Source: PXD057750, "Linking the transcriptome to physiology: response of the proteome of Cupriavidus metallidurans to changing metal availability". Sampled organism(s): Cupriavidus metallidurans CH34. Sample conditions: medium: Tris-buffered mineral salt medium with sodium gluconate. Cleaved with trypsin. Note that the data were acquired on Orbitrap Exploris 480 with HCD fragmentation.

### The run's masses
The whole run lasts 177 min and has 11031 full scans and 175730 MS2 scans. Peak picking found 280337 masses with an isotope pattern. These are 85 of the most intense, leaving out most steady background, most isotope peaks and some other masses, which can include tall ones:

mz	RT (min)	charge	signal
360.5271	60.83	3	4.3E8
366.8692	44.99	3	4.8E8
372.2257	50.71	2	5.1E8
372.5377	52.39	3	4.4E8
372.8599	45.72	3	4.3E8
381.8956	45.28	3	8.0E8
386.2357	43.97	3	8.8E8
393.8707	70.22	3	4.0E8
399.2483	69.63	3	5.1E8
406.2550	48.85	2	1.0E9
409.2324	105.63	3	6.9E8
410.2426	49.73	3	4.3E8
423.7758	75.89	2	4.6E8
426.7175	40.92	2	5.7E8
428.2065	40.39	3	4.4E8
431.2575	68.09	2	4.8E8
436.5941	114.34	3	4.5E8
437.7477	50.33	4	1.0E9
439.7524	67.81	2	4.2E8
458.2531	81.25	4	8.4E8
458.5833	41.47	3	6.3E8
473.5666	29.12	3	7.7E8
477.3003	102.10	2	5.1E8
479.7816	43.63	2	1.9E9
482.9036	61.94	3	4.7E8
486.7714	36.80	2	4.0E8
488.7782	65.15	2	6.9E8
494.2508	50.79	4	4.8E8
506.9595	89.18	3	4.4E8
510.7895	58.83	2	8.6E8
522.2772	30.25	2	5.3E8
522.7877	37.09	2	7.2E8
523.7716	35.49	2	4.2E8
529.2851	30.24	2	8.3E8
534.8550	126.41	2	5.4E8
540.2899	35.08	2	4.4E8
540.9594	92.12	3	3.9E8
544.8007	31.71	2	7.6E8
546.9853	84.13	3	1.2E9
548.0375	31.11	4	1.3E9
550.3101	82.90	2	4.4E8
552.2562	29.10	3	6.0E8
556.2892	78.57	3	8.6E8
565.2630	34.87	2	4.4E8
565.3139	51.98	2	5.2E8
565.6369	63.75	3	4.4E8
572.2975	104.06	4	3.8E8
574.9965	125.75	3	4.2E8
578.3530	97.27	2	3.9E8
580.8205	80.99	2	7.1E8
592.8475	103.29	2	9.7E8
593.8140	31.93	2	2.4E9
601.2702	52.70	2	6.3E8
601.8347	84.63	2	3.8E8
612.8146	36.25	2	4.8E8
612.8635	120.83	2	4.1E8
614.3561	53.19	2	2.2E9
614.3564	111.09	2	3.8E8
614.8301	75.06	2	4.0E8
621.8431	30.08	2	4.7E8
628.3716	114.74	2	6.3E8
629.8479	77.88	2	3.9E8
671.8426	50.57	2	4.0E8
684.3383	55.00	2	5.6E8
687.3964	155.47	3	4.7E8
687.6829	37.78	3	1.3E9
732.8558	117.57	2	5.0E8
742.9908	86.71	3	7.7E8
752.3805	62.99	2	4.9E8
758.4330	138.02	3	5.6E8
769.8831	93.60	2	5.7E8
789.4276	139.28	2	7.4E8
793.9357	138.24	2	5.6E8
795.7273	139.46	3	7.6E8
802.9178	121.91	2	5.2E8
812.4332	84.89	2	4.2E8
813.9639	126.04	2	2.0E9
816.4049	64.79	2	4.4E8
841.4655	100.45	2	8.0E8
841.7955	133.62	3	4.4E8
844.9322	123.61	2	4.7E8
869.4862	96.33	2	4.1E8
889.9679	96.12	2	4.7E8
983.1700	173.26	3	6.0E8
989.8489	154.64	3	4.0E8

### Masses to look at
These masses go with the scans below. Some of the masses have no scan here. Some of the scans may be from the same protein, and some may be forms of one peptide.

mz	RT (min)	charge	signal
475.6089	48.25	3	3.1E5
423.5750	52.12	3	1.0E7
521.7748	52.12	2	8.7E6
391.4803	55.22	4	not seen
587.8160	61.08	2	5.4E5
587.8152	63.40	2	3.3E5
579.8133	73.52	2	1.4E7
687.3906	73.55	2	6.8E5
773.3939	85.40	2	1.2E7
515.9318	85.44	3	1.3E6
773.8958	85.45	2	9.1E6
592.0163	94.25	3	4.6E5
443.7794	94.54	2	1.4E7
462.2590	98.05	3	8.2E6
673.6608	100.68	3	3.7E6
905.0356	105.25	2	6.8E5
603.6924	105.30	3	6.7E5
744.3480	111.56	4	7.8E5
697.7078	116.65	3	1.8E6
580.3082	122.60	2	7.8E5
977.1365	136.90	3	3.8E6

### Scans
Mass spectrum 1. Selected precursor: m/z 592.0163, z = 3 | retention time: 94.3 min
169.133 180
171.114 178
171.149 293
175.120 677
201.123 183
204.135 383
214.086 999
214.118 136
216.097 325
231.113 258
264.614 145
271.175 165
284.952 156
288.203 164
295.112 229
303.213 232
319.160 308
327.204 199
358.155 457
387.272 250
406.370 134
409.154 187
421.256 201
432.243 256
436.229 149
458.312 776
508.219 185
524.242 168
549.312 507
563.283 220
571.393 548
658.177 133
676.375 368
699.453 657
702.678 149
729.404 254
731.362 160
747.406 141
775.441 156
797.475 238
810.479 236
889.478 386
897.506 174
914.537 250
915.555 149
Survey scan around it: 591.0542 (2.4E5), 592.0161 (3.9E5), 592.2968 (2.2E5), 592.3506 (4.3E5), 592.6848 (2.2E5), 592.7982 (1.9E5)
What each peak is:
y1	175.120
y2	288.203
y3	387.272
y4	458.312
y5	571.393
y6	699.453
y8	914.537
b2	171.114
b4	421.256
b5	549.312
b7	747.406
y2-NH3	271.175
y7-NH3	810.479
y8-NH3	897.506
b7-H2O	729.404
int LS	201.123
int SQ	216.097
int GIHQ	436.229
Peptide matches:
  LGIHQPTLSQQLAVLR | very strong, 99%
Source protein: Transcriptional regulator, ArsR family (Rmet_5676, Q1LBE1)
Further peaks fit a co-eluting peptide: FM(+15.99)NVLMLDGK (2+), giving y2 204.135, b2 295.112, y3 319.160, b3 409.154, y4 432.243, y5 563.283, y6 676.375, y7 775.441, y8 889.478

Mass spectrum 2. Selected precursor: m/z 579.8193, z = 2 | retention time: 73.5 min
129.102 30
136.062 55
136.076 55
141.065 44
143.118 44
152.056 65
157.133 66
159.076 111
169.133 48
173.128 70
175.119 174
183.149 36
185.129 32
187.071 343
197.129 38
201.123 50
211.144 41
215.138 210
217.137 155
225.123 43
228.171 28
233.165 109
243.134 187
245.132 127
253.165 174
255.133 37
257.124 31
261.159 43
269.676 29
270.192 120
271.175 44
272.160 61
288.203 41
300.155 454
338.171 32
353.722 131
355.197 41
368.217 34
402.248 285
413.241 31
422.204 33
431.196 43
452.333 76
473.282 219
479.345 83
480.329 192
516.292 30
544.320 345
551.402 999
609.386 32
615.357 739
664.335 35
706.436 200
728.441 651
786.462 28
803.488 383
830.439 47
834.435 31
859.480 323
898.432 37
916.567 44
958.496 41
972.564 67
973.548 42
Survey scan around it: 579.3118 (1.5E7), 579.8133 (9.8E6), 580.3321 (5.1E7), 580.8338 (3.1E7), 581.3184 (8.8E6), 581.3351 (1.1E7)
What each peak is:
y1	175.119
y2	288.203
y4	473.282
y5	544.320
y6	615.357
y7	728.441
y8	859.480
y9	972.564
b2	187.071
b3	300.155
b4	431.196
y2-H2O	270.192
y2-NH3	271.175
a2	159.076
a3	272.160
int LA-CO	157.133
int LA	185.129
int EL-CO	215.138
int LM-CO	217.137
int EL-H2O	225.123
int EL	243.134
int LM	245.132
int AGQ	257.124
Peptide matches:
  GELMLAAGQIR | very strong, 99%
Source protein: Acyl-CoA thioesterase (ybgC, Q1LJX4)

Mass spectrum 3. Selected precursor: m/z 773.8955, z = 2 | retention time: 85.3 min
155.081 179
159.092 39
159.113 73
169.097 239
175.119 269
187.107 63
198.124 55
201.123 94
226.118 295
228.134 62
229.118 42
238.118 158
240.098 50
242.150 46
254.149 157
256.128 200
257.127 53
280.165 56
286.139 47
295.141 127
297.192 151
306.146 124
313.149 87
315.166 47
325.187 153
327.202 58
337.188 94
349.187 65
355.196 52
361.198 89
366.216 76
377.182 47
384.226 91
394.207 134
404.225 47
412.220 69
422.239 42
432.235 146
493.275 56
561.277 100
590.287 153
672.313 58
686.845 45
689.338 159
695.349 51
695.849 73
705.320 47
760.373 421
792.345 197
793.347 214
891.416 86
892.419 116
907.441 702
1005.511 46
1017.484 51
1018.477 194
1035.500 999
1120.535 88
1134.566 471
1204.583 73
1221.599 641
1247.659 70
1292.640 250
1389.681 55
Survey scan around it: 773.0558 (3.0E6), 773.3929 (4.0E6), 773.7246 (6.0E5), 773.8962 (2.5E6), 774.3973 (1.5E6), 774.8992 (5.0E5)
What each peak is:
y1	175.119
y2	361.198
y3	432.235
y4	561.277
y5	689.338
y6	760.373
y7	907.441
y8	1035.500
y9	1134.566
y10	1221.599
y11	1292.640
y12	1389.681
y12²⁺	695.349
b3	254.149
b4	325.187
b5	412.220
y5-NH3	672.313
y8-H2O	1017.484
y8-NH3	1018.477
y10-NH3	1204.583
b5-H2O	394.207
b6-H2O	493.275
a4	297.192
a5	384.226
int GP	155.081
int SV-CO	159.113
int PA	169.097
int SV	187.107
int GPA	226.118
int VQ	228.134
int PAS-H2O	238.118
int PAS	256.128
int GPAS	313.149
int SVQ	315.166
int PASV	355.196
imm W	159.092
y12²⁺ M+1	695.849
Peptide matches:
  VGPASVQFAQEAWR with an M+1 precursor | very strong, 99%
Source protein: Acyl-CoA thioesterase (ybgC, Q1LJX4)

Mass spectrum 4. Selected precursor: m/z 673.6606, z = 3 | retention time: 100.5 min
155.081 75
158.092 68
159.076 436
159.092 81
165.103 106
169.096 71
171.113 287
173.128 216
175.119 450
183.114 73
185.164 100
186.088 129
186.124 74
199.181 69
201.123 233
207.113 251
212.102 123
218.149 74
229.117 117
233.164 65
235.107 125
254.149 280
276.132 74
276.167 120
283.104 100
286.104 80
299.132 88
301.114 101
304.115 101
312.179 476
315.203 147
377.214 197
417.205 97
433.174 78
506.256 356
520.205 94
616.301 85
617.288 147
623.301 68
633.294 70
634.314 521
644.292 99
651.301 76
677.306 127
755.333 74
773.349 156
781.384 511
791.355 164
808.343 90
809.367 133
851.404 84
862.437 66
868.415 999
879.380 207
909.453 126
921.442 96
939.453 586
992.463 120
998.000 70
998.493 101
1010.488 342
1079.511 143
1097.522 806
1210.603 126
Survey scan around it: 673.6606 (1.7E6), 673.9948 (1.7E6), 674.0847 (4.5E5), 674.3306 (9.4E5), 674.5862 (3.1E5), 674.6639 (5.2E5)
What each peak is:
y1	175.119
y2	276.167
y3	377.214
y4	506.256
y5	634.314
y6	781.384
y7	868.415
y8	939.453
y9	1010.488
y10	1097.522
y11	1210.603
b2	159.076
b8	809.367
y1-NH3	158.092
y5-H2O	616.301
y5-NH3	617.288
y8-H2O	921.442
y10-H2O	1079.511
b3-H2O	254.149
b7-H2O	644.292
b8-H2O	791.355
int SL-CO	173.128
int SL-H2O	183.114
int SL	201.123
int SF-CO	207.113
int SF	235.107
int FQ	276.132
int STD-H2O	286.104
int STD	304.115
Peptide matches:
  ASLSTDSFISAASFQETTR | very strong, 99%
Source protein: DNA-directed RNA polymerase subunit beta' (rpoC, Q1LI21)

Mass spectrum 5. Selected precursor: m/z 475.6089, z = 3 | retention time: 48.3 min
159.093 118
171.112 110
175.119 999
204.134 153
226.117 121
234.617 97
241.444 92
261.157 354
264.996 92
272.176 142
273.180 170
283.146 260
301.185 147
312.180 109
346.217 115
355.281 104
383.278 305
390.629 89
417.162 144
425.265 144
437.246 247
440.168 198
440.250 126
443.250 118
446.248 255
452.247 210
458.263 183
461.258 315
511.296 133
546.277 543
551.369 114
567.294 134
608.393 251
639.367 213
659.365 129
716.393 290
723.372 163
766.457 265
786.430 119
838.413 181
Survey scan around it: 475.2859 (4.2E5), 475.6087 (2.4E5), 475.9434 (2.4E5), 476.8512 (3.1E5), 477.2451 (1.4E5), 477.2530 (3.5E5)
What each peak is:
y1	175.119
y2	312.180
y4	546.277
y5	659.365
y6	716.393
b3	383.278
b5	551.369
b6	608.393
b8	766.457
b7-H2O²⁺	346.217
a3	355.281
int GL	171.112
Peptide matches:
  RLIPAGTGLAYHR | very strong, 99%
Source protein: DNA-directed RNA polymerase subunit beta' (rpoC, Q1LI21)

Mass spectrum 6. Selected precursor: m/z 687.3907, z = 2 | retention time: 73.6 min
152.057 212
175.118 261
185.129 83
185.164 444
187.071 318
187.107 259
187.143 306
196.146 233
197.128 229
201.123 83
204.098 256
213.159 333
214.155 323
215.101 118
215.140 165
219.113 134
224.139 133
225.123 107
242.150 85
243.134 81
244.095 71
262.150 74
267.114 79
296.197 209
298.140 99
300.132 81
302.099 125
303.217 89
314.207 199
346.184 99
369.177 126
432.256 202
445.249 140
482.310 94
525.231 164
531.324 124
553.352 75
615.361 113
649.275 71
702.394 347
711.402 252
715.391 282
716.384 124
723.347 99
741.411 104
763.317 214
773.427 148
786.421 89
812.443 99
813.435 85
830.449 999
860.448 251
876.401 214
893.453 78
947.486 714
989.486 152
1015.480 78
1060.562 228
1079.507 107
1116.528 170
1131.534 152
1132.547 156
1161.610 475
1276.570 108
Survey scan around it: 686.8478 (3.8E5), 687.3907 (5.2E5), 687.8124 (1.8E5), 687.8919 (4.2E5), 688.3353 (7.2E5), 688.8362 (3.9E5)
What each peak is:
y1	175.118
y3	346.184
y4	445.249
y6	615.361
y7	702.394
y8	773.427
y9	860.448
y10	947.486
y11	1060.562
y12	1161.610
b2	213.159
b3	314.207
b3-H2O	296.197
b8-H2O	741.411
a2	185.164
Peptide matches:
  IVTLSSASGIVGNR | very strong, 99%
Source protein: 3-ketoacyl-(Acyl-carrier-protein) reductase (fabG, Q1LF20)

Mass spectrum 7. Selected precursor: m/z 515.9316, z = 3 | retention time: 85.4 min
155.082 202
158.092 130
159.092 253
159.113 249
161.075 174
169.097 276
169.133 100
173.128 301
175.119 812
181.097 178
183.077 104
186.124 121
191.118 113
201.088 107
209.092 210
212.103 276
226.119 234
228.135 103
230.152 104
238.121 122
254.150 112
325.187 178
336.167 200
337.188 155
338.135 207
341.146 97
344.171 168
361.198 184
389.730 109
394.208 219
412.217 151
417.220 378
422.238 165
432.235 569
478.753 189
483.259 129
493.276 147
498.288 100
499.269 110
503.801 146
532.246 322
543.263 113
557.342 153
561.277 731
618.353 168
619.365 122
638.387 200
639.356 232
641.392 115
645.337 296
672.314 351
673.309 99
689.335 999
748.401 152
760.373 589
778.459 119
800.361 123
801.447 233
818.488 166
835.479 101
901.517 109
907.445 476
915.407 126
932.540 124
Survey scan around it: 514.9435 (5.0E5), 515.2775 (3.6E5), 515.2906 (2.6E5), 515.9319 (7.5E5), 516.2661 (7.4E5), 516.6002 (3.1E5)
What each peak is:
y1	175.119
y2	361.198
y3	432.235
y4	561.277
y5	689.335
y6	760.373
y7	907.445
b3	254.150
b4	325.187
b5	412.217
y1-NH3	158.092
y2-NH3	344.171
y4-H2O	543.263
y5-NH3	672.314
y5-H2O²⁺	336.167
b5-H2O	394.208
b6-H2O	493.276
int GP	155.082
int PA	169.097
int EA-H2O	183.077
int EA	201.088
int GPA	226.119
int VQ	228.135
int PASVQ	483.259
imm W	159.092
Peptide matches:
  VGPASVQFAQEAWR | very strong, 99%
Source protein: Acyl-CoA thioesterase (ybgC, Q1LJX4)
Further peaks fit a co-eluting peptide: KGLPELYVLDGQGR (3+), giving b2 186.124, y4 417.220, y5 532.246, b6 638.387, b7 801.447

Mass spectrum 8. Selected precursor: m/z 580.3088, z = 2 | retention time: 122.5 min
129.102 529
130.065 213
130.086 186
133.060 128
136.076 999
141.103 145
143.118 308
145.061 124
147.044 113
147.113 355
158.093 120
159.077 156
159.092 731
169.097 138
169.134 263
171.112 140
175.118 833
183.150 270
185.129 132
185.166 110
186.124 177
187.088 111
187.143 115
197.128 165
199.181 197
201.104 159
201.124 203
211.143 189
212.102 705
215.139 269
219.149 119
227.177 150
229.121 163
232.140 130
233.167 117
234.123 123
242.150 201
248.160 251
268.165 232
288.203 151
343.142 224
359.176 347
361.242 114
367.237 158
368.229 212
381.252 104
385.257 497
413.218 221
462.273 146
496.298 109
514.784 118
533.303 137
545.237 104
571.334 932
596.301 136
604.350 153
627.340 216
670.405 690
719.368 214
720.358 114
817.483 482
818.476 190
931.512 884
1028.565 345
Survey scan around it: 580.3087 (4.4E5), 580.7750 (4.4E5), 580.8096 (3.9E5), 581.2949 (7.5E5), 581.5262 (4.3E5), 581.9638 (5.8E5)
What each peak is:
y1	175.118
y2	288.203
y3	385.257
y4	571.334
y5	670.405
y7	931.512
y8	1028.565
y8²⁺	514.784
b3	343.142
y1-NH3	158.093
y3-NH3	368.229
a2	201.104
imm W	159.092
Peptide matches:
  MPNFVWPLR | very strong, 99%
Source protein: Acyl-CoA thioesterase (ybgC, Q1LJX4)

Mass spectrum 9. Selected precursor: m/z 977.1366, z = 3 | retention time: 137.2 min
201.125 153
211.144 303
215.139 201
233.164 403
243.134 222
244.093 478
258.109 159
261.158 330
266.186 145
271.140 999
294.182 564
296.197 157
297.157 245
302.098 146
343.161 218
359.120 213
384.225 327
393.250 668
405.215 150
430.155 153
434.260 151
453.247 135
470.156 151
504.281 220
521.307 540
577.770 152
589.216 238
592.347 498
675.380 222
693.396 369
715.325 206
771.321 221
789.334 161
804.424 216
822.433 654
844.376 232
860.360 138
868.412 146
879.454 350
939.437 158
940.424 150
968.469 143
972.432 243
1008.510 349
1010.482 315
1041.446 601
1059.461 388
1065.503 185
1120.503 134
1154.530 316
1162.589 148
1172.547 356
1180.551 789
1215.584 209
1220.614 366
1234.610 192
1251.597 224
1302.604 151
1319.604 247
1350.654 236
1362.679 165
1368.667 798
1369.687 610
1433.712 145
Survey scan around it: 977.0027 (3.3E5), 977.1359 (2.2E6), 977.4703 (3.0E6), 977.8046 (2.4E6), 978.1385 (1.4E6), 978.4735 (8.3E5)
What each peak is:
y14	1368.667
b3	271.140
b4	384.225
b7	715.325
b8	844.376
b9	972.432
b10	1059.461
b11	1172.547
b12	1319.604
y4-H2O	343.161
y14-H2O	1350.654
b5-H2O	453.247
b10-H2O	1041.446
b11-H2O	1154.530
b12-NH3	1302.604
int GEG	244.093
int PPV	294.182
int PVV	296.197
int EGD	302.098
int GEGD	359.120
int PPVV	393.250
int PPVVQ	521.307
int PPVVQA	592.347
Peptide matches:
  AQAISDEEQSLFIEPPVVQATEGEGDAV | strong, 90%
Source protein: DNA-directed RNA polymerase subunit beta' (rpoC, Q1LI21)

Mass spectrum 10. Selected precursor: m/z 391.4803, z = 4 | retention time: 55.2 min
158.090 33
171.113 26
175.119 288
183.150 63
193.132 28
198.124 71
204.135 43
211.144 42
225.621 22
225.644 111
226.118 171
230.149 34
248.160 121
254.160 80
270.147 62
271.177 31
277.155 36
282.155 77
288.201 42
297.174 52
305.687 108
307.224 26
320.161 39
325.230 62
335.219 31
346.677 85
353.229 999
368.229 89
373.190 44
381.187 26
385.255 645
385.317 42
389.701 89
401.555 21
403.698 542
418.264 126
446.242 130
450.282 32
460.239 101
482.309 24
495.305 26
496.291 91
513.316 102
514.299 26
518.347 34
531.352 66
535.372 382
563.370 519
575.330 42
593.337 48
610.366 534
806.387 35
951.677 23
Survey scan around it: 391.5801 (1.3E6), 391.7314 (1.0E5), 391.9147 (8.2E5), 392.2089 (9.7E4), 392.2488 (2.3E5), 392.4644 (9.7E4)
What each peak is:
y2	248.160
y4	418.264
y5	531.352
b2	254.160
b5²⁺	282.155
b6²⁺	346.677
b7	806.387
b7²⁺	403.698
b8²⁺	460.239
b11³⁺	401.555
y2-H2O	230.149
Peptide matches:
  RPATHENLLLGITK | very strong, 99%
Source protein: DNA-directed RNA polymerase subunit beta' (rpoC, Q1LI21)
Further peaks fit a co-eluting peptide: RPVPLPQPLR (3+), giving y1 175.119, y2 288.201, b3 353.229, y3 385.255, b4 450.282, y4 513.316, y5 610.366

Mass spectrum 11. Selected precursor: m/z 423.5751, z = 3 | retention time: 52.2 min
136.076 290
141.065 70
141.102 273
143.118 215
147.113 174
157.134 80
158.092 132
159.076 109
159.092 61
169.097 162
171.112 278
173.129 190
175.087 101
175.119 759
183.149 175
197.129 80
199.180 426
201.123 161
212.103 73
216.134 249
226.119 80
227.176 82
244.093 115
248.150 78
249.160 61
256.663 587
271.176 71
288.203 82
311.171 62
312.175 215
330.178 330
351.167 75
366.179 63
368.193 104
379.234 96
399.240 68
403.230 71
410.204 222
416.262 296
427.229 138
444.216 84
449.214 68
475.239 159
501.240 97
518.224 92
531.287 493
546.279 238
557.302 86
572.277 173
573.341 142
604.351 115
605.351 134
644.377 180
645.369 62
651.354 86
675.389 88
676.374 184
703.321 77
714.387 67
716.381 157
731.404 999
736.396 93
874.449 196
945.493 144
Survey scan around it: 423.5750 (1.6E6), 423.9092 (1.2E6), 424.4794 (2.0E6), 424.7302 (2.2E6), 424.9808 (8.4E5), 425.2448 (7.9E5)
Against scan 5, the neutral mass is about 156.10 Da lighter. Recurring here: that scan's y1, y2, y4 and y6. Moved by the same mass: scan 5's b3 to 227.176 (b2 here).
What each peak is:
y1	175.119
y2	312.175
y3	475.239
y4	546.279
y6	716.381
y8	874.449
y9	945.493
b2	227.176
y1-NH3	158.092
a2	199.180
int PAG	226.119
imm Y	136.076
Peptide matches:
  LIPAGTGLAYHR | very strong, 99%
Source protein: DNA-directed RNA polymerase subunit beta' (rpoC, Q1LI21)

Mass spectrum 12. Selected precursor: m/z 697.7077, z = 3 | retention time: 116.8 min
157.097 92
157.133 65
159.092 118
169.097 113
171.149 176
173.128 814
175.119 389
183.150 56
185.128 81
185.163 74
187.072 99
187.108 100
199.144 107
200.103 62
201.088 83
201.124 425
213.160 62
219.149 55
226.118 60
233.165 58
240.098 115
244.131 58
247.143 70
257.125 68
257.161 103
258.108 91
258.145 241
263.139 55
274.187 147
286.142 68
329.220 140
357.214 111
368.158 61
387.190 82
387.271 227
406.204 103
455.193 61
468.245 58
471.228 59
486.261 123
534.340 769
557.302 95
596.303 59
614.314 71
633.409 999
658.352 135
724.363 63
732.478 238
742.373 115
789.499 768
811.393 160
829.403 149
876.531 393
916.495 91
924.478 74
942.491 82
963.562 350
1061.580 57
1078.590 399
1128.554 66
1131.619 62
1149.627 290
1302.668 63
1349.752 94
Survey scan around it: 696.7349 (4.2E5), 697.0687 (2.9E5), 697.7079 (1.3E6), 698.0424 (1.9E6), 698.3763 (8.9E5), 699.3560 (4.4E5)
What each peak is:
y1	175.119
y2	274.187
y3	387.271
y4	534.340
y5	633.409
y6	732.478
y7	789.499
y8	876.531
y9	963.562
y10	1078.590
y11	1149.627
y13	1349.752
b2	201.124
b3	258.145
b4	357.214
b5	486.261
b6	614.314
b7	742.373
b8	829.403
b9	942.491
b11	1128.554
y2-NH3	257.161
y11-H2O	1131.619
b5-H2O	468.245
b6-H2O	596.303
b7-H2O	724.363
b8-H2O	811.393
b9-H2O	924.478
a2	173.128
a4	329.220
int GV	157.097
int LA-CO	157.133
int VV-CO	171.149
int LA	185.128
int IV-CO	185.163
int AD	187.072
int VV	199.144
int IV	213.160
int VF-CO	219.149
int SGV-H2O	226.118
int EQ-H2O	240.098
int SGV	244.131
int VF	247.143
int QQ	257.125
int EQ	258.108
int GVE	286.142
int SLAD	387.190
Peptide matches:
  SLGVEQQSLADSSGVVFIVR | very strong, 99%
Source protein: Acyl-CoA thioesterase (ybgC, Q1LJX4)

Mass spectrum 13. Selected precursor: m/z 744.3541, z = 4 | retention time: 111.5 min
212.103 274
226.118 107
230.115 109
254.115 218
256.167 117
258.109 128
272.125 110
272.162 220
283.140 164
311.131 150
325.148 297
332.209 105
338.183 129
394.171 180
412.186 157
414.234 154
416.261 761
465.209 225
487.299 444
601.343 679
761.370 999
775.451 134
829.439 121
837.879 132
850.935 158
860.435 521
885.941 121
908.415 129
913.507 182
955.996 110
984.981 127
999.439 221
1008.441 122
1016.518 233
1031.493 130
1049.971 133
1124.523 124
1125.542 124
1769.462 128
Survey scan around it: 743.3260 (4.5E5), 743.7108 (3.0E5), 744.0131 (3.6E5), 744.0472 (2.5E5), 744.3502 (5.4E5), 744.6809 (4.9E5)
What each peak is:
y4	416.261
y5	487.299
y6	601.343
y7	761.370
y8	860.435
y10	1016.518
y18²⁺	1031.493
y20²⁺	1124.523
b3	272.125
b19²⁺	1008.441
b3-H2O	254.115
b4-H2O	325.148
b5-H2O	412.186
b19-H2O²⁺	999.439
int AAS-H2O	212.103
int AAS	230.115
int GVV	256.167
int SAL	272.162
Peptide matches:
  EAAASALLADIDHHGC(+57.02)YYGVVC(+57.02)NAGLAR | strong, 90%
Source protein: 3-ketoacyl-(Acyl-carrier-protein) reductase (fabG, Q1LF20)

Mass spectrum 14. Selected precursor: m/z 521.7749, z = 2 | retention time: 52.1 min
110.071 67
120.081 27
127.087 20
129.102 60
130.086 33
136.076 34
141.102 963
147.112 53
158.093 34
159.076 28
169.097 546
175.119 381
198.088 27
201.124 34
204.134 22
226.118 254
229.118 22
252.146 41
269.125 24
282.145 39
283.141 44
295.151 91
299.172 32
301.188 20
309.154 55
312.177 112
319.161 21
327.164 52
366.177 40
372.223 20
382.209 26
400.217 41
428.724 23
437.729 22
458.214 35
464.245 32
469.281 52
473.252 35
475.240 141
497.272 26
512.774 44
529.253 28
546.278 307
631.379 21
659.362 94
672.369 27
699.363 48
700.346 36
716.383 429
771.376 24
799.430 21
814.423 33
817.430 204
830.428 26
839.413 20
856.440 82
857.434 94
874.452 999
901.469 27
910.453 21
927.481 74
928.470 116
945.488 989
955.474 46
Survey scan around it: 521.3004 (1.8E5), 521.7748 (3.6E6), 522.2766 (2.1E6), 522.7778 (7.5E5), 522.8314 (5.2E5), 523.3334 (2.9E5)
Against scan 11, this peptide measures about 226.17 Da lighter. The two peak together, so the shorter may have broken off the longer in the ion source. The peaks in common include that scan's y1, y2, y3, y4, y6, y8 and y9.
What each peak is:
y1	175.119
y2	312.177
y3	475.240
y4	546.278
y5	659.362
y6	716.383
y7	817.430
y8	874.452
y8²⁺	437.729
y9	945.488
y9²⁺	473.252
b2	169.097
b3	226.118
b4	327.164
b6	497.272
y1-NH3	158.093
y2-NH3	295.151
y3-NH3	458.214
y4-NH3	529.253
y6-NH3	699.363
y7-H2O²⁺	400.217
y8-H2O	856.440
y8-H2O²⁺	428.724
y9-H2O	927.481
y9-NH3	928.470
y9-H2O²⁺	464.245
b4-H2O	309.154
b5-H2O	366.177
a2	141.102
a4	299.172
parent-H2O²⁺	512.774
int GT	159.076
imm H	110.071
imm Y	136.076
Peptide matches:
  PAGTGLAYHR | very strong, 99%
Source protein: DNA-directed RNA polymerase subunit beta' (rpoC, Q1LI21)

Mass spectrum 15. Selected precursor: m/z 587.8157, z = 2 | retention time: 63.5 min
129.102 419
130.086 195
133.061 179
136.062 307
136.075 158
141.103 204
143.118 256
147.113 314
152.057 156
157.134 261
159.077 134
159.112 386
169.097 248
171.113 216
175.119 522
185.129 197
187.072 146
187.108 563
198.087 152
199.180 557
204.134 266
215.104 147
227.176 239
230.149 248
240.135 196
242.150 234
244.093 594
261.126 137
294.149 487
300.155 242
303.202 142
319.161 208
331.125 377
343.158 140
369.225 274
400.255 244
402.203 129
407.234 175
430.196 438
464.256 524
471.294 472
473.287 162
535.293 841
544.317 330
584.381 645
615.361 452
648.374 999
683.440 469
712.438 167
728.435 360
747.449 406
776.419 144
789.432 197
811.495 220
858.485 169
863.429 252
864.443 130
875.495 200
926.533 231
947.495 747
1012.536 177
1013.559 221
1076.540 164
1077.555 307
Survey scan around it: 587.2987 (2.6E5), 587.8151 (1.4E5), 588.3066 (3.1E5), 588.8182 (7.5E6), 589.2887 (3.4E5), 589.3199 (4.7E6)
Compared with scan 2, this peptide measures about 15.99 Da heavier. Shared peaks include that scan's b2, b3, y1, y4, y5, y6 and y7.
What each peak is:
y1	175.119
y4	473.287
y5	544.317
y6	615.361
y7	728.435
b2	187.072
b3	300.155
a2	159.077
Peptide matches:
  GELM(+15.99)LAAGQIR | strong, 90%
Source protein: Acyl-CoA thioesterase (ybgC, Q1LJX4)

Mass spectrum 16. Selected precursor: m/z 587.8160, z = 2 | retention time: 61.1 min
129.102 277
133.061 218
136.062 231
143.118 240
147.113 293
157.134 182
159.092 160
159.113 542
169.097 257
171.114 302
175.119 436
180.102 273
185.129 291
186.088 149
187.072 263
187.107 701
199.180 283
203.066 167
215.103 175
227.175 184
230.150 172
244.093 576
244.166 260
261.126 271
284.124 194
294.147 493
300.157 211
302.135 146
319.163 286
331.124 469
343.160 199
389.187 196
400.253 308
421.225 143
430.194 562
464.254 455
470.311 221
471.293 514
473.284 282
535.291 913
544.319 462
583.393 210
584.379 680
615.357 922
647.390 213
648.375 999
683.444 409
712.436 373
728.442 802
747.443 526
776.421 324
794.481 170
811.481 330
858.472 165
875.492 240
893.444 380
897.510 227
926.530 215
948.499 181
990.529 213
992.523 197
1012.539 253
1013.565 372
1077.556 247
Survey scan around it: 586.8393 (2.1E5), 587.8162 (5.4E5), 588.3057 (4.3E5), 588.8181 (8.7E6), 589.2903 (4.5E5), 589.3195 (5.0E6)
The same precursor as scan 15, but 2 min earlier. Shared peaks include that scan's b2, b3, y1, y4, y5, y6 and y7.
What each peak is:
y1	175.119
y4	473.284
y5	544.319
y6	615.357
y7	728.442
y8	875.492
b2	187.072
b3	300.157
y8-CH4SO	811.481
Peptide matches:
  GELM(+15.99)LAAGQIR | very strong, 99%
Source protein: Acyl-CoA thioesterase (ybgC, Q1LJX4)

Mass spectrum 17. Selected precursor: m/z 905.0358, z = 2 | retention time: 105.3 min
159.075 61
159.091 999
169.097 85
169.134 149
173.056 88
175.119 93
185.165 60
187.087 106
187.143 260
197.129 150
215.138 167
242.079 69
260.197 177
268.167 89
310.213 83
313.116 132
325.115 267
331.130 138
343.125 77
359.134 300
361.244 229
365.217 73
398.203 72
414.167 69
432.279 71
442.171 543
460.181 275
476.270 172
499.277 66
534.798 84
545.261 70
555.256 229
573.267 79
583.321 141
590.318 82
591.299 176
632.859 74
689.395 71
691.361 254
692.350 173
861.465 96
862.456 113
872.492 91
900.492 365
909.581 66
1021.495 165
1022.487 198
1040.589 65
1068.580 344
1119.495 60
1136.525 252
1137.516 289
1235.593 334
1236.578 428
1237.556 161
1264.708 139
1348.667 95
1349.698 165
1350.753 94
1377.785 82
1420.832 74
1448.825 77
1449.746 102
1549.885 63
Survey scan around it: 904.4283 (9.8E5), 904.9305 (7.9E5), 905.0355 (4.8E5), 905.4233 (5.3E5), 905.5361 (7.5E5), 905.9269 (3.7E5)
What each peak is:
y2	260.197
y3	361.244
y4	432.279
y9	909.581
b8	900.492
b9²⁺	499.277
b10	1068.580
b10²⁺	534.798
b11²⁺	583.321
b12	1264.708
b12²⁺	632.859
b13	1377.785
b13²⁺	689.395
b14	1448.825
b15	1549.885
a10	1040.589
a14	1420.832
Peptide matches:
  STFRPTPIPAPVLATIK | very strong, 99%
Source protein: Acyl-CoA thioesterase (ybgC, Q1LJX4)
Further peaks fit a co-eluting peptide: DGWTIVDC(+57.02)GITNDTIK (2+), giving b2 173.056, b3 359.134, b4 460.181, y4 476.270, b5 573.267, y5 590.318, y6 691.361, y8 861.465, y9 1021.495, y10 1136.525, y11 1235.593

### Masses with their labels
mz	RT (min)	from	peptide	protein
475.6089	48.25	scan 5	RLIPAGTGLAYHR	rpoC
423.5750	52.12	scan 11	LIPAGTGLAYHR	rpoC
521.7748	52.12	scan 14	PAGTGLAYHR	rpoC
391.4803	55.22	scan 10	RPATHENLLLGITK	rpoC
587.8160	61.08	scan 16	GELM(+15.99)LAAGQIR	ybgC
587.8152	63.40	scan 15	GELM(+15.99)LAAGQIR	ybgC
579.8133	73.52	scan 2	GELMLAAGQIR	ybgC
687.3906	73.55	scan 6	IVTLSSASGIVGNR	fabG
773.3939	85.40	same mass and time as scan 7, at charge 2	VGPASVQFAQEAWR	ybgC
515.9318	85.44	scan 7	VGPASVQFAQEAWR	ybgC
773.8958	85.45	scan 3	VGPASVQFAQEAWR with an M+1 precursor	ybgC
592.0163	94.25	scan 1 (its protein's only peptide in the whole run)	LGIHQPTLSQQLAVLR	Transcriptional regulator, ArsR family (Q1LBE1) (rests on one peptide)
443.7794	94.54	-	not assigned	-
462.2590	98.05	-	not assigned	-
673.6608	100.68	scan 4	ASLSTDSFISAASFQETTR	rpoC
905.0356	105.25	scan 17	STFRPTPIPAPVLATIK	ybgC
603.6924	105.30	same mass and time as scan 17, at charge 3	STFRPTPIPAPVLATIK	ybgC
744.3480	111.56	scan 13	EAAASALLADIDHHGC(+57.02)YYGVVC(+57.02)NAGLAR	fabG
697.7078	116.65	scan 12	SLGVEQQSLADSSGVVFIVR	ybgC
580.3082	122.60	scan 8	MPNFVWPLR	ybgC
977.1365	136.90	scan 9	AQAISDEEQSLFIEPPVVQATEGEGDAV	rpoC

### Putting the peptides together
- Scans 2, 3, 7, 8, 12, 15, 16 and 17: 5 peptides of Acyl-CoA thioesterase (ybgC, Q1LJX4). These scans cover residues 1-9, 40-59, 84-108 and 115-131 of its 134 residues.
- Scans 4, 5, 9, 10, 11 and 14: 6 peptides of DNA-directed RNA polymerase subunit beta' (rpoC, Q1LI21). These scans cover residues 1304-1336, 1361-1373 and 1386-1413 of its 1413 residues.
- Scans 6 and 13: 2 peptides of 3-ketoacyl-(Acyl-carrier-protein) reductase (fabG, Q1LF20). These scans cover residues 66-93 and 136-149 of its 243 residues.